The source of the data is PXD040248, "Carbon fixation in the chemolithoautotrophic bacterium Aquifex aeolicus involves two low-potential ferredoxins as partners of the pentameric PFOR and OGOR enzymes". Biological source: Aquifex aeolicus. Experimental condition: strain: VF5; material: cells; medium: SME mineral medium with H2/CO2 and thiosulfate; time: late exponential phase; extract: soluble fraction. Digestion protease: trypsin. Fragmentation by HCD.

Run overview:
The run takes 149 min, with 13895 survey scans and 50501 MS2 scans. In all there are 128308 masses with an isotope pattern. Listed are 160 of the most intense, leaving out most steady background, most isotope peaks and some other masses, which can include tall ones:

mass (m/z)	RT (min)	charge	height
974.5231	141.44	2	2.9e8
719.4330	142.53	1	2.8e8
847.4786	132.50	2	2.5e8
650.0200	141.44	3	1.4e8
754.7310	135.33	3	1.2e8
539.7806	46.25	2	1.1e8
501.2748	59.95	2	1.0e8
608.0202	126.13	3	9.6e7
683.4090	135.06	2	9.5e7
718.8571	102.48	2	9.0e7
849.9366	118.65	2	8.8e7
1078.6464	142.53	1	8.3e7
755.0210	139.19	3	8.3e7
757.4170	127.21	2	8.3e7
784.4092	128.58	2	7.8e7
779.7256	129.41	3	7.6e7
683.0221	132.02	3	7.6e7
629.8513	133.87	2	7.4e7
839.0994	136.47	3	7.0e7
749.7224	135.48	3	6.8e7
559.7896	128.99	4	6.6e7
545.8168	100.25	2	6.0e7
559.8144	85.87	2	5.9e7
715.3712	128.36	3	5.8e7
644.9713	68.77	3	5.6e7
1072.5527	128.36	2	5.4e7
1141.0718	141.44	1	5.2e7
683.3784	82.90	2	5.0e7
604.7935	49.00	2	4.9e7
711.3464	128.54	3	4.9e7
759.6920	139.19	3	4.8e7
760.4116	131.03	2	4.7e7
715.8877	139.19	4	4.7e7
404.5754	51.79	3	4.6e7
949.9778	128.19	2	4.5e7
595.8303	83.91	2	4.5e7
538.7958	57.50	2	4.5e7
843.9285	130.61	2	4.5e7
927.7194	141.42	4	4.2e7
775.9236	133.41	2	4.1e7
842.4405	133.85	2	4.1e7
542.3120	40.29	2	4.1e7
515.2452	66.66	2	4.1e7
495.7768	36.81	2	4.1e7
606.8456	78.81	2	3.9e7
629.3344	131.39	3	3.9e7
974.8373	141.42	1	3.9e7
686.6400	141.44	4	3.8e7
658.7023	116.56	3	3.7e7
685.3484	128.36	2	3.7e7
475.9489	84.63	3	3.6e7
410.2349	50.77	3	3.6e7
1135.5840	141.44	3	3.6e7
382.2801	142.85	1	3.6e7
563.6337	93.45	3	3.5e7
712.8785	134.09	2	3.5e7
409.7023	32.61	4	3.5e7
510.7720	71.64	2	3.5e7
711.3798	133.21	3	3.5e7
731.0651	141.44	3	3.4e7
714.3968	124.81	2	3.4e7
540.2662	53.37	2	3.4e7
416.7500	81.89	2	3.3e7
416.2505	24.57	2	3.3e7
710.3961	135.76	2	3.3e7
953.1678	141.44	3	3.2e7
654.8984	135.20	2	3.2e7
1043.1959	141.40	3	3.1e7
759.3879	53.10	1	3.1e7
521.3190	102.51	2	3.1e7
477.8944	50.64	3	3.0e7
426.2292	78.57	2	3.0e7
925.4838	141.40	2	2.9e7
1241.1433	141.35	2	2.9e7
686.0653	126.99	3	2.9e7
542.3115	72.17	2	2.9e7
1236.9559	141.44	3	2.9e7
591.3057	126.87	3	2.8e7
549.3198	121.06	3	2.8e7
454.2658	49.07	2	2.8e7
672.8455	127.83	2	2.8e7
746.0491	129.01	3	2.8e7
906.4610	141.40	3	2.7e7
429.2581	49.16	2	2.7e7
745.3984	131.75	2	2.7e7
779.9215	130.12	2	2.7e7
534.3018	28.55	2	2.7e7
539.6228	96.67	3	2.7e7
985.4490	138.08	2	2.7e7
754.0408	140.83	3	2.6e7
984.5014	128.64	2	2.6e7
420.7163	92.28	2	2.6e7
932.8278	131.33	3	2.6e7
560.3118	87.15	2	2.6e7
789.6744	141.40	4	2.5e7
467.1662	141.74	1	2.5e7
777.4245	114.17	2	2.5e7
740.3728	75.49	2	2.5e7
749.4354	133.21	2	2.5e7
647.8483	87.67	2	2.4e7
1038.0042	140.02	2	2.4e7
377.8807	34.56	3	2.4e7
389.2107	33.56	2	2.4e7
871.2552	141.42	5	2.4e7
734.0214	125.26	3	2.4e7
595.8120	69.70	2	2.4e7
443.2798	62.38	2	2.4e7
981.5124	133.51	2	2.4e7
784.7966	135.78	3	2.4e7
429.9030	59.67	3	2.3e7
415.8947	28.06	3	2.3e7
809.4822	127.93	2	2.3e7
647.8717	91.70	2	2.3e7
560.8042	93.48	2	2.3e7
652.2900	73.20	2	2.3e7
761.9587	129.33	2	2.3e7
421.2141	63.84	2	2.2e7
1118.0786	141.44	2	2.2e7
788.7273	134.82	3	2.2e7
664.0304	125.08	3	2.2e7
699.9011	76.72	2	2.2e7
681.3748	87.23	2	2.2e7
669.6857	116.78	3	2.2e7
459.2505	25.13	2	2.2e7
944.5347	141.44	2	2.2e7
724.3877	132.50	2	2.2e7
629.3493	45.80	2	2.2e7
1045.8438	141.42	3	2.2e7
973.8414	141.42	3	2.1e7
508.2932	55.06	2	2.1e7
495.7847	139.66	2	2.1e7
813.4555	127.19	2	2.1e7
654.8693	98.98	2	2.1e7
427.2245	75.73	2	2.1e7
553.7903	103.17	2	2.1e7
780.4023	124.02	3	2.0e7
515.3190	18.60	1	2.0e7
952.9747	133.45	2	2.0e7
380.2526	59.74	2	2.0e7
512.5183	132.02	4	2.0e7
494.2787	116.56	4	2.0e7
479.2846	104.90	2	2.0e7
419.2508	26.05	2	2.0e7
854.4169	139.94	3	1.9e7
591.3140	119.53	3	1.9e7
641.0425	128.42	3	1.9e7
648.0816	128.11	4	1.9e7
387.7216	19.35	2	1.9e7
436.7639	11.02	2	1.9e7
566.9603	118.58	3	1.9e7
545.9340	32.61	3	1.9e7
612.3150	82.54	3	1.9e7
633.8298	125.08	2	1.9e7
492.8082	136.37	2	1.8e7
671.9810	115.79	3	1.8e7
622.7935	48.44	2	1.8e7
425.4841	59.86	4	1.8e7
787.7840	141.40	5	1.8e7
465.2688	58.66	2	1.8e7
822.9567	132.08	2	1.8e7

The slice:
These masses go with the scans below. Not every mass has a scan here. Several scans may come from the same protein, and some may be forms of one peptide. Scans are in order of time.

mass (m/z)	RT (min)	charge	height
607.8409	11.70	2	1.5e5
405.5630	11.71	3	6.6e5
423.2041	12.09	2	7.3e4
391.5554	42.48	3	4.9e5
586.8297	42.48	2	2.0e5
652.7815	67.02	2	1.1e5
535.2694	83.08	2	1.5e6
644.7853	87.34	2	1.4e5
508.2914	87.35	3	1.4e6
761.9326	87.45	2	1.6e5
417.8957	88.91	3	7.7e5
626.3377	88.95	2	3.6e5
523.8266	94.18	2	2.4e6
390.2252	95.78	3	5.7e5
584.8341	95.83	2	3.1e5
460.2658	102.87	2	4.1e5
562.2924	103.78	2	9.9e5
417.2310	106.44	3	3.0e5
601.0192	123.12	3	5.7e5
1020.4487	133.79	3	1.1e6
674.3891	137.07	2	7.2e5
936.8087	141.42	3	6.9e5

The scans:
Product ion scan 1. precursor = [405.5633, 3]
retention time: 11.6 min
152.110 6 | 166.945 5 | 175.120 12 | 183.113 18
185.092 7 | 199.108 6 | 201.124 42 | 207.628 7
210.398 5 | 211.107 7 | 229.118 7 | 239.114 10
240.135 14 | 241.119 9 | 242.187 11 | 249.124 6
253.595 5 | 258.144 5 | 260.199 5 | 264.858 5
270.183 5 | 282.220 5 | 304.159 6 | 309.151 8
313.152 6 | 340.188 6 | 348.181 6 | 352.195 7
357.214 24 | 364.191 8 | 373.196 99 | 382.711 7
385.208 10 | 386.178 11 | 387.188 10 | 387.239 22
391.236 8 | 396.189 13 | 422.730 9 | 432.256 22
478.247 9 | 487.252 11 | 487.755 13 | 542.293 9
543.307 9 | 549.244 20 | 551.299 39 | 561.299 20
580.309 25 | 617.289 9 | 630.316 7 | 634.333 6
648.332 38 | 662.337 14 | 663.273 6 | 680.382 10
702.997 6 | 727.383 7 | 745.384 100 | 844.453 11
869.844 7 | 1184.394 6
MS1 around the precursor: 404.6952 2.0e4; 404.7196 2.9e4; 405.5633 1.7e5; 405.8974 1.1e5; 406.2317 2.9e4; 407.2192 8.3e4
Proposed sequence: IKEVPSEERK
Confidence in the match: 0.99
Matched peaks: 152.11 [y2^2+] | 185.09 [internal-PS] | 201.12 [internal-EV-CO] | 207.63 [y3-H2O^2+] | 211.11 [internal-EV-H2O] | 229.12 [internal-EV] | 240.14 [internal-KE-H2O] | 242.19 [b2] | 258.14 [internal-KE] | 357.21 [internal-KEV] | 364.19 [y6-H2O^2+] | 373.20 [y6^2+] | 422.73 [y7^2+] | 432.26 [y3] | 478.25 [y8-H2O^2+] | 487.25 [y8^2+] | 487.76 [y8^2+ 13C] | 542.29 [y9-H2O^2+] | 551.30 [y9^2+] | 561.30 [y4] | 630.32 [y5-H2O] | 648.33 [y5] | 745.38 [y6] | 844.45 [y7]

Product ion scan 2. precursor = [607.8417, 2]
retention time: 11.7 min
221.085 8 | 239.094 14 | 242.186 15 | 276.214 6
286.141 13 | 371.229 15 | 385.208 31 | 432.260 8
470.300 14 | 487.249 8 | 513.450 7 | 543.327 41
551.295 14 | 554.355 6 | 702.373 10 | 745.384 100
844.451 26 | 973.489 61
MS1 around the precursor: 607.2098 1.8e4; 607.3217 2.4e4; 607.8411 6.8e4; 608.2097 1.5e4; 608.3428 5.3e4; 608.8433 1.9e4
The same neutral mass as scan 1, in a different charge state and at about the same time. Recurring here: that scan's b2, y3, y6, y7, y8^2+ and y9^2+.
Proposed sequence: IKEVPSEERK
Confidence in the match: 0.99
Matched peaks: 242.19 [b2] | 371.23 [b3] | 432.26 [y3] | 470.30 [b4] | 487.25 [y8^2+] | 551.30 [y9^2+] | 745.38 [y6] | 844.45 [y7] | 973.49 [y8]

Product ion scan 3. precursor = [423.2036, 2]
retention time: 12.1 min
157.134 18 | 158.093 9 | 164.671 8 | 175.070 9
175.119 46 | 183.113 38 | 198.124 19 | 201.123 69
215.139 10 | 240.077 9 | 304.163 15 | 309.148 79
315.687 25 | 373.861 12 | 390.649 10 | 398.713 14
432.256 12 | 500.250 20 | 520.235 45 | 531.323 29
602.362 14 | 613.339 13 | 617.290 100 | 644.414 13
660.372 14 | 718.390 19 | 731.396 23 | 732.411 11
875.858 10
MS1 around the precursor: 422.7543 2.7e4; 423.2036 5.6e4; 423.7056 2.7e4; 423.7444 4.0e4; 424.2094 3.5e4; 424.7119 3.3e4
Proposed sequence: EVPSEER
Confidence in the match: 0.95
Matched peaks: 158.09 [y1-NH3] | 175.12 [y1] | 201.12 [a2] | 304.16 [y2] | 309.15 [y5^2+] | 520.24 [y4] | 617.29 [y5]

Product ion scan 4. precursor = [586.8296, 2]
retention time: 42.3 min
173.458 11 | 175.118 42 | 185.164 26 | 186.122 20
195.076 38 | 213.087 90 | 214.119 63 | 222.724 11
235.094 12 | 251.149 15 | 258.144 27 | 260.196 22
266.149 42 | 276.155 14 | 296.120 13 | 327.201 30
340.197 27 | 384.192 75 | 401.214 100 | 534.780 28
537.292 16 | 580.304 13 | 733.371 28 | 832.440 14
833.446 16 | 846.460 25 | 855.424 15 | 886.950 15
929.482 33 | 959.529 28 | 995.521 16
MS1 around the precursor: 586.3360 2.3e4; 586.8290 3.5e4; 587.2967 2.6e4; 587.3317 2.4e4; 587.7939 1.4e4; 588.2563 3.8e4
Proposed sequence: VNLLKEEAEK
Confidence in the match: 0.99
Matched peaks: 186.12 [a2] | 214.12 [b2] | 258.14 [y2-H2O] | 276.16 [y2] | 327.20 [b3] | 537.29 [y9^2+] | 733.37 [y6] | 846.46 [y7] | 959.53 [y8]

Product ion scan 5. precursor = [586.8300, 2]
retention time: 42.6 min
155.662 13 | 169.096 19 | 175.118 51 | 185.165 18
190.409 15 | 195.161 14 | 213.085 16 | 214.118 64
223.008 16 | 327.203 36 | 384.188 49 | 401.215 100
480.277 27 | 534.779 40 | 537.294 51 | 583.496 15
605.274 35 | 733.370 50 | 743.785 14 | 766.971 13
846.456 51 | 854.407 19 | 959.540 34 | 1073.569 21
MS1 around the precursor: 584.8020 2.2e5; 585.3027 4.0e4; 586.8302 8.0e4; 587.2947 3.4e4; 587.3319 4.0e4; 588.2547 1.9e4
The same precursor as scan 4 and at about the same time. Recurring here: that scan's b2, b3, y6, y7, y8 and y9^2+.
Proposed sequence: VNLLKEEAEK
Confidence in the match: 0.99
Matched peaks: 214.12 [b2] | 327.20 [b3] | 480.28 [y8^2+] | 537.29 [y9^2+] | 605.27 [y5] | 733.37 [y6] | 846.46 [y7] | 959.54 [y8] | 1073.57 [y9]

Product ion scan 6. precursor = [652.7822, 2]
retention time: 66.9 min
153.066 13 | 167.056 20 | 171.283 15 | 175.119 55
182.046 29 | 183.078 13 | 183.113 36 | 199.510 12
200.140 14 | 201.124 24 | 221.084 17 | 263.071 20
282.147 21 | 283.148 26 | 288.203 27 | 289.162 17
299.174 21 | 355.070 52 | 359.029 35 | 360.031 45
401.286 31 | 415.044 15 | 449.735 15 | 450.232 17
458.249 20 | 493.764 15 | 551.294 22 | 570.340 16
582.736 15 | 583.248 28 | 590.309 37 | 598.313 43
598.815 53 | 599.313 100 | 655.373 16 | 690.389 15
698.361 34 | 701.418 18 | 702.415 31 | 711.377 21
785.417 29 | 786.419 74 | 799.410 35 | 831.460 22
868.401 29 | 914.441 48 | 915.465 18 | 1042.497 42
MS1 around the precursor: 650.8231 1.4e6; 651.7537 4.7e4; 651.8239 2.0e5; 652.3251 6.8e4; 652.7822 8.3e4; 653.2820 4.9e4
Proposed sequence: DM(+15.99)QDTFYVNR
Confidence in the match: 0.99
Matched peaks: 175.12 [y1] | 263.07 [b2] | 289.16 [y2] | 551.29 [y4] | 698.36 [y5] | 799.41 [y6] | 914.44 [y7] | 1042.50 [y8]

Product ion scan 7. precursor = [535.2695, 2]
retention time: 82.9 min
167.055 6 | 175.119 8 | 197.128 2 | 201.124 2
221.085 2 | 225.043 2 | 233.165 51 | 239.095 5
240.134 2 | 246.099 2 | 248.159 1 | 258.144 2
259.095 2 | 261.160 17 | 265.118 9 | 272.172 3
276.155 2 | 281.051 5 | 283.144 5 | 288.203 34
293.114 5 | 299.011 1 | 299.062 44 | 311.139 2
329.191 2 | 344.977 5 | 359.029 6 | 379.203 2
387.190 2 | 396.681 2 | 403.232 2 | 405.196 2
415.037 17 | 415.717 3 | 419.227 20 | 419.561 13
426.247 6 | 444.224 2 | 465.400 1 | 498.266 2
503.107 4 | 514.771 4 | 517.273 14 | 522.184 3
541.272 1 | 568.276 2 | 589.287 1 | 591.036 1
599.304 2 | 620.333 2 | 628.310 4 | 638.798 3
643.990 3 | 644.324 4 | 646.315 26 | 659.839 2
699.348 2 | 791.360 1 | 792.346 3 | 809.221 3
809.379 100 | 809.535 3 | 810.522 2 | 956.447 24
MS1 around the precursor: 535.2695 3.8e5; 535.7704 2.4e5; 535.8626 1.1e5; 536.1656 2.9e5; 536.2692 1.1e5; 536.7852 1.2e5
Proposed sequence: LFYENDLR
Confidence in the match: 0.98
Matched peaks: 175.12 [y1] | 233.17 [a2] | 261.16 [b2] | 265.12 [internal-YE-CO] | 283.14 [internal-FY-CO] | 288.20 [y2] | 293.11 [internal-YE] | 311.14 [internal-FY] | 396.68 [y6-NH3^2+] | 403.23 [y3] | 405.20 [y6^2+] | 517.27 [y4] | 522.18 [internal-YEND] | 628.31 [y5-H2O] | 646.32 [y5] | 792.35 [y6-NH3] | 809.38 [y6] | 956.45 [y7]

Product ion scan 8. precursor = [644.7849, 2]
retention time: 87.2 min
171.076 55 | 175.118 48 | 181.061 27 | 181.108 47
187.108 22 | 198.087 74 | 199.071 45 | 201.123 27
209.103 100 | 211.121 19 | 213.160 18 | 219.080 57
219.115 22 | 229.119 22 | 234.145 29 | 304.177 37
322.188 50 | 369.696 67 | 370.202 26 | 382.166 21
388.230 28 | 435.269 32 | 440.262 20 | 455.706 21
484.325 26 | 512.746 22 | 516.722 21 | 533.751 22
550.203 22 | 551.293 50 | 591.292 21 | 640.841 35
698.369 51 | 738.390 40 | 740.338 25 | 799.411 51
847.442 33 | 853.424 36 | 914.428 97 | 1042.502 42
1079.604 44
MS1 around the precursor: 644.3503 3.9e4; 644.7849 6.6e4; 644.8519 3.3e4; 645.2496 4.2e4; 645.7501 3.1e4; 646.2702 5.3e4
Against scan 6, this peptide measures about 15.99 Da lighter. Shared peaks include that scan's y1, y4, y5, y6, y7 and y8.
Proposed sequence: DMQDTFYVNR
Confidence in the match: 0.99
Matched peaks: 175.12 [y1] | 219.08 [a2] | 388.23 [y3] | 512.75 [y8-H2O^2+] | 551.29 [y4] | 698.37 [y5] | 799.41 [y6] | 914.43 [y7] | 1042.50 [y8]
Further peaks fit a co-eluting peptide: HALIIYDDLSK [z=2] - 209.10 [b2] | 234.15 [y2] | 322.19 [b3] | 435.27 [b4] | 853.42 [y7] | 1079.60 [y9]

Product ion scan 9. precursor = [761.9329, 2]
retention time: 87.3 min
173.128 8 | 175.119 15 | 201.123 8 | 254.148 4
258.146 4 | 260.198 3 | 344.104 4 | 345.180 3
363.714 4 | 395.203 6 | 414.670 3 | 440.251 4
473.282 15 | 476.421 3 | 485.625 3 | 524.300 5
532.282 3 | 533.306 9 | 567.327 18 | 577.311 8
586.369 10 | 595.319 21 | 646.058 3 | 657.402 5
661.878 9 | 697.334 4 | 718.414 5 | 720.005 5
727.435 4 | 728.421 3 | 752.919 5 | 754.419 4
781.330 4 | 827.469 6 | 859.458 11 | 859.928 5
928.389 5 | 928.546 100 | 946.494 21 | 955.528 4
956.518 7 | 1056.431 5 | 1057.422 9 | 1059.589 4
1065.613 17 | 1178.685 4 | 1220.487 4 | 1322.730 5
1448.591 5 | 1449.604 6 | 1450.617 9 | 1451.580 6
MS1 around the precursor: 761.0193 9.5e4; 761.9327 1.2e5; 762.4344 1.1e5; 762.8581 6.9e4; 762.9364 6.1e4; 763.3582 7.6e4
Proposed sequence: TVGSLHPITVTLER
Confidence in the match: 0.99
Matched peaks: 173.13 [a2] | 175.12 [y1] | 201.12 [b2] | 258.15 [b3] | 345.18 [b4] | 395.20 [internal-GSLH] | 440.25 [b5-H2O] | 524.30 [y9-H2O^2+] | 533.31 [y9^2+] | 567.33 [a6] | 577.31 [b6-H2O] | 595.32 [b6] | 661.88 [y12^2+] | 718.41 [y6] | 752.92 [precursor-H2O^2+] | 928.55 [y8] | 1065.61 [y9] | 1178.69 [y10] | 1322.73 [y12]

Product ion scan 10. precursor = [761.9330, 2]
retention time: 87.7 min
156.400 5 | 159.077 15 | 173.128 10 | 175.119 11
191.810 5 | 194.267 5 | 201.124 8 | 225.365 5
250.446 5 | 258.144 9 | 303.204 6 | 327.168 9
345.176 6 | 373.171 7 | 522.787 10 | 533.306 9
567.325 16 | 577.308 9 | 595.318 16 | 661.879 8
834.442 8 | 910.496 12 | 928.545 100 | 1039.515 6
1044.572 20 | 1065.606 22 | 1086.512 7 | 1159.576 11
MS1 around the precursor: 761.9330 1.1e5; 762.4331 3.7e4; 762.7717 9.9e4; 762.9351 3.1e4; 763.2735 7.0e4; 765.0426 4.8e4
Same precursor as scan 9 and at about the same time. Recurring here: scan 9's b3, b4, b6, y1, y8, y9, y9^2+ and y12^2+.
Proposed sequence: TVGSLHPITVTLER
Confidence in the match: 0.90
Matched peaks: 173.13 [a2] | 175.12 [y1] | 201.12 [b2] | 258.14 [b3] | 327.17 [b4-H2O] | 345.18 [b4] | 533.31 [y9^2+] | 567.33 [a6] | 577.31 [b6-H2O] | 595.32 [b6] | 661.88 [y12^2+] | 928.55 [y8] | 1065.61 [y9]

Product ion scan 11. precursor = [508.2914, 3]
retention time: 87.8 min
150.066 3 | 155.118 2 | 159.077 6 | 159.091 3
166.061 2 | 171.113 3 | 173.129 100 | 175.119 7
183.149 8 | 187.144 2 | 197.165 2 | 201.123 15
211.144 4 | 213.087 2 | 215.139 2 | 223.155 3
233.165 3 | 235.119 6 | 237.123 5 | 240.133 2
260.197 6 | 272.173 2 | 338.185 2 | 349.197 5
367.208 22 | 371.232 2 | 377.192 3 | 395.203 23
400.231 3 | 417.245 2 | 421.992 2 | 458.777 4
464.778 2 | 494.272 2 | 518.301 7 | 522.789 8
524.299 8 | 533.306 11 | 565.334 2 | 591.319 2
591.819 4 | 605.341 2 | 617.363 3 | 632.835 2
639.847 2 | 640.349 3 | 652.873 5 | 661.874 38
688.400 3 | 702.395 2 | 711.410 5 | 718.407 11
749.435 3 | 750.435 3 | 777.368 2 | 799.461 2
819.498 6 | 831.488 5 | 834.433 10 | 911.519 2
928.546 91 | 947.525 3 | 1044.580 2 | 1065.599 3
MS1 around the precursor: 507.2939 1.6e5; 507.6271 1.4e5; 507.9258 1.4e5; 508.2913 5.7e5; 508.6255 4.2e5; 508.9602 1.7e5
Same neutral mass as scan 10, at another charge and at about the same time. Recurring here: scan 10's b2, y1, y8, y9, y9^2+ and y12^2+.
Proposed sequence: TVGSLHPITVTLER
Confidence in the match: 0.99
Matched peaks: 173.13 [a2] | 175.12 [y1] | 183.15 [internal-PI-CO] | 187.14 [internal-IT-CO] | 201.12 [b2] | 211.14 [internal-PI] | 215.14 [internal-IT] | 235.12 [internal-HP] | 240.13 [b3-H2O] | 338.19 [internal-SLH] | 395.20 [internal-GSLH] | 417.25 [y3] | 464.78 [y8^2+] | 524.30 [y9-H2O^2+] | 533.31 [y9^2+] | 617.36 [y5] | 652.87 [y12-H2O^2+] | 661.87 [y12^2+] | 711.41 [y13^2+] | 718.41 [y6] | 831.49 [y7] | 911.52 [y8-NH3] | 928.55 [y8] | 1065.60 [y9]

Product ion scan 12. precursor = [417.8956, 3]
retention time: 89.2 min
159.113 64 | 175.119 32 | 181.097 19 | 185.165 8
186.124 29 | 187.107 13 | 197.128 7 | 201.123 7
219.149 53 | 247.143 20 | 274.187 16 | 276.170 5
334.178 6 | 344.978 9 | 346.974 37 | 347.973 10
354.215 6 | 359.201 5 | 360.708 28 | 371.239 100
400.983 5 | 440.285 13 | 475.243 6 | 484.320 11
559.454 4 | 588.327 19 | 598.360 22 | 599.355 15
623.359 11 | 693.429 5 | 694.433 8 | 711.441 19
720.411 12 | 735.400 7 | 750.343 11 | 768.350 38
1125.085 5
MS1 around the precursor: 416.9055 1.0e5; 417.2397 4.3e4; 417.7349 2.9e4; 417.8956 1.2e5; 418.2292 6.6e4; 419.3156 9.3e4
Proposed sequence: KFFETDLPVR
Confidence in the match: 0.99
Matched peaks: 175.12 [y1] | 186.12 [y3^2+] | 274.19 [y2] | 276.17 [b2] | 354.22 [y3-NH3] | 371.24 [y3] | 484.32 [y4] | 599.36 [y5] | 750.34 [b6-H2O] | 768.35 [b6]

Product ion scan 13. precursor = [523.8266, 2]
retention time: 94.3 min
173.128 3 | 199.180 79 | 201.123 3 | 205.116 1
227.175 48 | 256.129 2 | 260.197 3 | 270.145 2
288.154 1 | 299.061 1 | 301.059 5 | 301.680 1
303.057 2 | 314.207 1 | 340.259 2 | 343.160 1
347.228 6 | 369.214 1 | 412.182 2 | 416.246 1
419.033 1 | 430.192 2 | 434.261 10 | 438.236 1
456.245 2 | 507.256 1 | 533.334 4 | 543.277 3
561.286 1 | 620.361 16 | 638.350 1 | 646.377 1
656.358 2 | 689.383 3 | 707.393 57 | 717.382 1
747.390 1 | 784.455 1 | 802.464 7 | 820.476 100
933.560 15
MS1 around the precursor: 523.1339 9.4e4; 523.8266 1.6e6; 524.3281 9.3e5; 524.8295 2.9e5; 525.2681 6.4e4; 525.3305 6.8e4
Proposed sequence: LLLSSVSSLK
Confidence in the match: 0.99
Matched peaks: 173.13 [internal-LS-CO] | 199.18 [a2] | 201.12 [internal-LS] | 227.18 [b2] | 260.20 [y2] | 270.15 [internal-LSS-H2O] | 288.15 [internal-LSS] | 301.68 [y6-H2O^2+] | 314.21 [internal-LLS] | 340.26 [b3] | 347.23 [y3] | 416.25 [y4-H2O] | 434.26 [y4] | 533.33 [y5] | 620.36 [y6] | 689.38 [y7-H2O] | 707.39 [y7] | 802.46 [y8-H2O] | 820.48 [y8] | 933.56 [y9]

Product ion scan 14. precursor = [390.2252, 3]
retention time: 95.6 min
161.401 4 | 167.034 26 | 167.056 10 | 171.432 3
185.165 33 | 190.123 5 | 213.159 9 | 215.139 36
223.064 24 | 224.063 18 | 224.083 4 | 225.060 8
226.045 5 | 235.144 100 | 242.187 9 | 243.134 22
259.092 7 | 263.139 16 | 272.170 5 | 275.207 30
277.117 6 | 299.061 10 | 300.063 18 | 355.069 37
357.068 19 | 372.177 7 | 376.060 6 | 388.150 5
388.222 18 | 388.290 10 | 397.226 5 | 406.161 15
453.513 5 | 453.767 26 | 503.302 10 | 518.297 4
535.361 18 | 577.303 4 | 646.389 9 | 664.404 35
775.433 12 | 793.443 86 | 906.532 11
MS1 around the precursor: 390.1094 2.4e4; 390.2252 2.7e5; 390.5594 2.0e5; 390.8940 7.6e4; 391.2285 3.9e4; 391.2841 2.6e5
Proposed sequence: YVIEEFLKK
Confidence in the match: 0.99
Matched peaks: 185.17 [internal-VI-CO] | 213.16 [internal-VI] | 215.14 [internal-IE-CO] | 235.14 [a2] | 242.19 [internal-LK] | 243.13 [internal-IE] | 259.09 [internal-EE] | 263.14 [b2] | 275.21 [y2] | 277.12 [internal-EF] | 372.18 [internal-IEE] | 388.15 [internal-EEF-H2O] | 388.22 [y6-H2O^2+] | 388.29 [y3] | 397.23 [y6^2+] | 406.16 [internal-EEF] | 453.77 [y7^2+] | 503.30 [y8^2+] | 518.30 [internal-EFLK] | 535.36 [y4] | 646.39 [y5-H2O] | 664.40 [y5] | 775.43 [y6-H2O] | 793.44 [y6] | 906.53 [y7]

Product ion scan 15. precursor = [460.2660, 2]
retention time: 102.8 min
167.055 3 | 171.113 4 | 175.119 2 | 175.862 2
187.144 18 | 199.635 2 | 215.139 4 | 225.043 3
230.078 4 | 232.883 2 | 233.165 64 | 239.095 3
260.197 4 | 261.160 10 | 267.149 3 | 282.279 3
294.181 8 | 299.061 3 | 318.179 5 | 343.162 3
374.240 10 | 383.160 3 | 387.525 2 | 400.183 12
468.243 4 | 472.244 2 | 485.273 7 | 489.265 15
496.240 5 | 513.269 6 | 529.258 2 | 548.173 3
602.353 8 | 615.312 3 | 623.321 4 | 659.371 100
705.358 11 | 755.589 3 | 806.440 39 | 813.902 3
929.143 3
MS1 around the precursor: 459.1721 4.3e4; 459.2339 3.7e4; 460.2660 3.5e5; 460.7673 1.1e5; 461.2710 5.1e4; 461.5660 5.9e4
Proposed sequence: LFGIDNIK
Confidence in the match: 0.99
Matched peaks: 171.11 [internal-GI] | 230.08 [internal-DN] | 233.17 [a2] | 260.20 [y2] | 261.16 [b2] | 318.18 [b3] | 343.16 [internal-IDN] | 374.24 [y3] | 400.18 [internal-GIDN] | 472.24 [y4-NH3] | 489.27 [y4] | 602.35 [y5] | 659.37 [y6] | 806.44 [y7]

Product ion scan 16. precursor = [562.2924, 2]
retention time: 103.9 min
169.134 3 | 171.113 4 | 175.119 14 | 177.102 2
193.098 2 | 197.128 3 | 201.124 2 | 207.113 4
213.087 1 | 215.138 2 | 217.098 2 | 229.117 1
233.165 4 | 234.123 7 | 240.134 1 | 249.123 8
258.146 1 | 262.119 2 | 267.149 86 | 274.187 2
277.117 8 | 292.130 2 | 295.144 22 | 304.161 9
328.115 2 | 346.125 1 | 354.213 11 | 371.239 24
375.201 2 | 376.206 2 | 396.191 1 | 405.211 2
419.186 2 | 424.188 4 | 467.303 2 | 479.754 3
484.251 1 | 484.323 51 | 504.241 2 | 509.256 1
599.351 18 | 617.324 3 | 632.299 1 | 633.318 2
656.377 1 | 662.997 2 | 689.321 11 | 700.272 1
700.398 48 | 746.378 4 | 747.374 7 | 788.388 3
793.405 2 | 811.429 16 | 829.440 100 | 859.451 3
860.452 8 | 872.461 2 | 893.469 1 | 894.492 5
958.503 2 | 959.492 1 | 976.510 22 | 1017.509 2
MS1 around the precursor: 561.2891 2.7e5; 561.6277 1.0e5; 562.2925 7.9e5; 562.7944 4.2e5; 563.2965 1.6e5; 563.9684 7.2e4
Relative to scan 12, this peptide measures about 128.09 Da lighter. Recurring here: that scan's y1, y2, y3, y4 and y5.
Proposed sequence: FFETDLPVR
Confidence in the match: 0.99
Matched peaks: 169.13 [internal-PV-CO] | 175.12 [y1] | 197.13 [internal-PV] | 201.12 [internal-DL-CO] | 229.12 [internal-DL] | 249.12 [internal-FE-CO] | 267.15 [a2] | 274.19 [y2] | 277.12 [internal-FE] | 295.14 [b2] | 328.12 [internal-ETD-H2O] | 346.13 [internal-ETD] | 354.21 [y3-NH3] | 371.24 [y3] | 396.19 [a3] | 424.19 [b3] | 479.75 [y8-H2O^2+] | 484.32 [y4] | 599.35 [y5] | 700.40 [y6] | 811.43 [y7-H2O] | 829.44 [y7] | 958.50 [y8-H2O] | 976.51 [y8]
Further peaks fit a co-eluting peptide: NFLELAEER [z=2] - 262.12 [b2] | 304.16 [y2] | 375.20 [b3] | 504.24 [b4] | 617.32 [y5] | 859.45 [y7]

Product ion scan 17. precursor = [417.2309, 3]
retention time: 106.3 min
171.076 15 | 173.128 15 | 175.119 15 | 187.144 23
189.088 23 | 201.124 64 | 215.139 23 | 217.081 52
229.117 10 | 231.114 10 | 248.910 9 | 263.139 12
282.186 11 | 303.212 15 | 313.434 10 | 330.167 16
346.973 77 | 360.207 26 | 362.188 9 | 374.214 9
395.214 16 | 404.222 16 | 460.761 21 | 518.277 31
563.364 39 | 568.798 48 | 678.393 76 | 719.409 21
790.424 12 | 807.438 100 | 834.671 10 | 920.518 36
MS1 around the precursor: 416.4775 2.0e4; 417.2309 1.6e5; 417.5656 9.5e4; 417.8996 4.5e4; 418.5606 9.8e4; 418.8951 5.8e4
Proposed sequence: ITDLEDFLRK
Confidence in the match: 0.99
Matched peaks: 187.14 [a2] | 189.09 [internal-TD-CO] | 201.12 [internal-DL-CO] | 215.14 [b2] | 217.08 [internal-TD] | 229.12 [internal-DL] | 282.19 [y4^2+] | 303.21 [y2] | 330.17 [b3] | 395.21 [y6-H2O^2+] | 404.22 [y6^2+] | 460.76 [y7^2+] | 518.28 [y8^2+] | 563.36 [y4] | 568.80 [y9^2+] | 678.39 [y5] | 807.44 [y6] | 920.52 [y7]

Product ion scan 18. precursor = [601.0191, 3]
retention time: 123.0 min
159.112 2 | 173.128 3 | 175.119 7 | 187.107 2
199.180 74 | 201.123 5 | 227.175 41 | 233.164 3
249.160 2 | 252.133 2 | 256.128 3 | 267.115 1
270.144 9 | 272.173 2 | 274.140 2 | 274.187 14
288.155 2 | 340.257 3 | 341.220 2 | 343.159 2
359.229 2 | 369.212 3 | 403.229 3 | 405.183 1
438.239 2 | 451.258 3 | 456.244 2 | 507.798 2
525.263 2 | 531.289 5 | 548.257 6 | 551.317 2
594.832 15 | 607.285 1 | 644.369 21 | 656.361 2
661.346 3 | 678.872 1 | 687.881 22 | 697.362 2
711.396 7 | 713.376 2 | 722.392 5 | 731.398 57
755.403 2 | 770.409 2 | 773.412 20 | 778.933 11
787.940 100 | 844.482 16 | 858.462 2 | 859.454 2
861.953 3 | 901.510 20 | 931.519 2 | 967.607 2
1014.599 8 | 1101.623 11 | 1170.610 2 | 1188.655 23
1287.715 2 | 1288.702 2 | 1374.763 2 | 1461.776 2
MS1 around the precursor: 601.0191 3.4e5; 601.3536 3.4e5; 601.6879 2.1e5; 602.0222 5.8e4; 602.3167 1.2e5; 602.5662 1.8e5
Compared with scan 13, this peptide measures about 754.40 Da heavier. Shared peaks include scan 13's b2 and b3. Moved by the same mass: that scan's y2 to 1014.60 (y8 here), y3 to 1101.62 (y9 here), y4 to 1188.66 (y10 here), y5 to 1287.72 (y11 here), y6 to 1374.76 (y12 here).
Proposed sequence: LLLSSVSSLKELQEVR
Confidence in the match: 0.99
Matched peaks: 159.11 [internal-SV-CO] | 173.13 [internal-LS-CO] | 175.12 [y1] | 187.11 [internal-SV] | 199.18 [a2] | 201.12 [internal-LS] | 227.18 [b2] | 256.13 [internal-SSV-H2O] | 270.14 [internal-LSS-H2O] | 274.14 [internal-SSV] | 274.19 [y2] | 288.16 [internal-LSS] | 340.26 [b3] | 403.23 [y3] | 451.26 [y7^2+] | 507.80 [y8^2+] | 531.29 [y4] | 551.32 [y9^2+] | 594.83 [y10^2+] | 644.37 [y5] | 678.87 [y12-H2O^2+] | 687.88 [y12^2+] | 722.39 [y13-H2O^2+] | 731.40 [y13^2+] | 755.40 [y6-H2O] | 773.41 [y6] | 778.93 [y14-H2O^2+] | 787.94 [y14^2+] | 844.48 [y15^2+] | 901.51 [y7] | 1014.60 [y8] | 1101.62 [y9] | 1188.66 [y10] | 1287.72 [y11] | 1374.76 [y12] | 1461.78 [y13]

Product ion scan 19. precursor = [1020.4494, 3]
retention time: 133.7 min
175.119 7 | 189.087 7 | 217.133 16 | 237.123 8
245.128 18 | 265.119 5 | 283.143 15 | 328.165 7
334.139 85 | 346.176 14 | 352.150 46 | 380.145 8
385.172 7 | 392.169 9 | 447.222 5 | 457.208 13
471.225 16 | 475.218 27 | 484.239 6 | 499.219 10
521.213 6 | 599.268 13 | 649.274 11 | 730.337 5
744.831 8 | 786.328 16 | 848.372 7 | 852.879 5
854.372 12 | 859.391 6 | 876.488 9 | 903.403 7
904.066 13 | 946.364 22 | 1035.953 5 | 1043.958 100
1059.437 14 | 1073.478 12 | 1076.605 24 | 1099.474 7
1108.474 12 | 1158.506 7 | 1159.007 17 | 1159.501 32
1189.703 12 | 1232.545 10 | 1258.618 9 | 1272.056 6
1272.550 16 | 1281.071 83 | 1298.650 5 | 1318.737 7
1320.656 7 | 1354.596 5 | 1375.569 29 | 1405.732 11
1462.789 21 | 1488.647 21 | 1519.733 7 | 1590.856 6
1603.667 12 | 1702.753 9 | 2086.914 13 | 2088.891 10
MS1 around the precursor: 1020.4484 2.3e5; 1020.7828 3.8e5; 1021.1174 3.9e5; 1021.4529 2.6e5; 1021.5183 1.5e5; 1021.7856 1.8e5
Proposed sequence: TSYFPFTEPSAEVDIGC(+57.02)VIC(+57.02)HQEGC(+57.02)R
Confidence in the match: 0.99
Matched peaks: 175.12 [y1] | 189.09 [b2] | 217.13 [internal-FP-CO] | 245.13 [internal-FP] | 328.17 [internal-PFT-H2O] | 334.14 [b3-H2O] | 346.18 [internal-PFT] | 352.15 [b3] | 385.17 [internal-EPSA] | 392.17 [y3] | 471.23 [a4] | 475.22 [internal-PFTE] | 484.24 [internal-PSAEV] | 499.22 [b4] | 521.21 [y4] | 599.27 [internal-PSAEVD] | 649.27 [y5] | 744.83 [y12^2+] | 786.33 [y6] | 903.40 [y23^3+] | 946.36 [y7] | 1043.96 [y18^2+] | 1059.44 [y8] | 1099.47 [y19-H2O^2+] | 1108.47 [y19^2+] | 1158.51 [y9] | 1159.01 [y20^2+] | 1159.50 [y20^2+ 13C] | 1232.55 [y21^2+] | 1272.06 [y22-H2O^2+] | 1272.55 [y22-NH3^2+] | 1281.07 [y22^2+] | 1354.60 [y23^2+] | 1375.57 [y11] | 1488.65 [y12] | 1603.67 [y13] | 1702.75 [y14] | 2086.91 [y18]
Further peaks fit a co-eluting peptide: TYDAQGSEISINFIEVVR [z=2] - 265.12 [b2] | 380.15 [b3] | 876.49 [y7] | 1076.61 [y9] | 1318.74 [y11] | 1462.79 [y13] | 1590.86 [y14]

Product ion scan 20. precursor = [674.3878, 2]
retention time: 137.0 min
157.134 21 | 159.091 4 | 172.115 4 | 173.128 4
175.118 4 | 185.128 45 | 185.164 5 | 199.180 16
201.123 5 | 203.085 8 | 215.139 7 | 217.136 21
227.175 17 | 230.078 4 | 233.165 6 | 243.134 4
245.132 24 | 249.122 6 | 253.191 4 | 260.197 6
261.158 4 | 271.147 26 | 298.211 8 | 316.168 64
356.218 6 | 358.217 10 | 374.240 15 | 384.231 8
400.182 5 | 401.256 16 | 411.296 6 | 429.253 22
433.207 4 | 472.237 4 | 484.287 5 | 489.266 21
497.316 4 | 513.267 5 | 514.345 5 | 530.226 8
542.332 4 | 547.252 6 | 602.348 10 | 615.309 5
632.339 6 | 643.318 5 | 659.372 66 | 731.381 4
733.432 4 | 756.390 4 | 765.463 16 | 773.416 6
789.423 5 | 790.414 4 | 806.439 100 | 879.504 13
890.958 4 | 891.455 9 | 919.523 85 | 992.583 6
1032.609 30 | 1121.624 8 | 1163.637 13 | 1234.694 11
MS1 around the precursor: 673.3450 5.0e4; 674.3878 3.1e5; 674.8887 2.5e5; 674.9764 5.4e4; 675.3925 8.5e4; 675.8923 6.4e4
Compared with scan 15, the neutral mass is about 428.24 Da heavier. Recurring here: that scan's y2, y3, y4, y5, y6 and y7.
Proposed sequence: LAMLLFGIDNIK
Confidence in the match: 0.99
Matched peaks: 157.13 [a2] | 185.13 [b2] | 199.18 [internal-LL-CO] | 203.09 [internal-AM] | 217.14 [internal-ML-CO] | 227.18 [internal-LL] | 230.08 [internal-DN] | 233.17 [internal-LF-CO] | 245.13 [internal-ML] | 260.20 [y2] | 261.16 [internal-LF] | 316.17 [b3] | 358.22 [internal-MLL] | 374.24 [y3] | 400.18 [internal-GIDN] | 401.26 [a4] | 429.25 [b4] | 433.21 [internal-FGID] | 472.24 [y4-NH3] | 489.27 [y4] | 514.35 [a5] | 542.33 [b5] | 602.35 [y5] | 659.37 [y6] | 806.44 [y7] | 919.52 [y8] | 1032.61 [y9] | 1234.69 [y11]

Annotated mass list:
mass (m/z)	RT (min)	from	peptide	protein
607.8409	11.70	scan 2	IKEVPSEERK	pheS
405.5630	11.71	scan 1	IKEVPSEERK	pheS
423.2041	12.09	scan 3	EVPSEER	pheS
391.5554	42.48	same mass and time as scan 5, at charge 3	VNLLKEEAEK	pheS
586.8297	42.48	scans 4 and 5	VNLLKEEAEK	pheS
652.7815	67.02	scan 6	DM(+15.99)QDTFYVNR	pheS
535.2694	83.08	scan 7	LFYENDLR	pheS
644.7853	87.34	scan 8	DMQDTFYVNR	pheS
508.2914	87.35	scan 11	TVGSLHPITVTLER	pheS
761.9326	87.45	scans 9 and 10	TVGSLHPITVTLER	pheS
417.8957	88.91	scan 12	KFFETDLPVR	pheS
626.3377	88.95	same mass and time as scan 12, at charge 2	KFFETDLPVR	pheS
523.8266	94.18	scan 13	LLLSSVSSLK	pheS
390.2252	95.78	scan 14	YVIEEFLKK	pheS
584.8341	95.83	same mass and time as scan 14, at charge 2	YVIEEFLKK	pheS
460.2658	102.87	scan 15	LFGIDNIK	pheS
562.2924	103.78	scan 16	FFETDLPVR	pheS
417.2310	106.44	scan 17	ITDLEDFLRK	rpmD
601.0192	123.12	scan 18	LLLSSVSSLKELQEVR	pheS
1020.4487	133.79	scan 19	TSYFPFTEPSAEVDIGC(+57.02)VIC(+57.02)HQEGC(+57.02)R	pheS
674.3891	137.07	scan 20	LAMLLFGIDNIK	pheS
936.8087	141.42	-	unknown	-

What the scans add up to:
- Scans 1, 2, 3, 4, 5, 6, 7, 8, 9, 10, 11, 12, 13, 14, 15, 16, 18, 19 and 20: 14 peptides of Phenylalanine--tRNA ligase alpha subunit (pheS, O67087). These scans cover residues 13-28, 45-54, 60-69, 101-114, 152-161, 225-242, 245-270 and 313-332 of its 338 residues.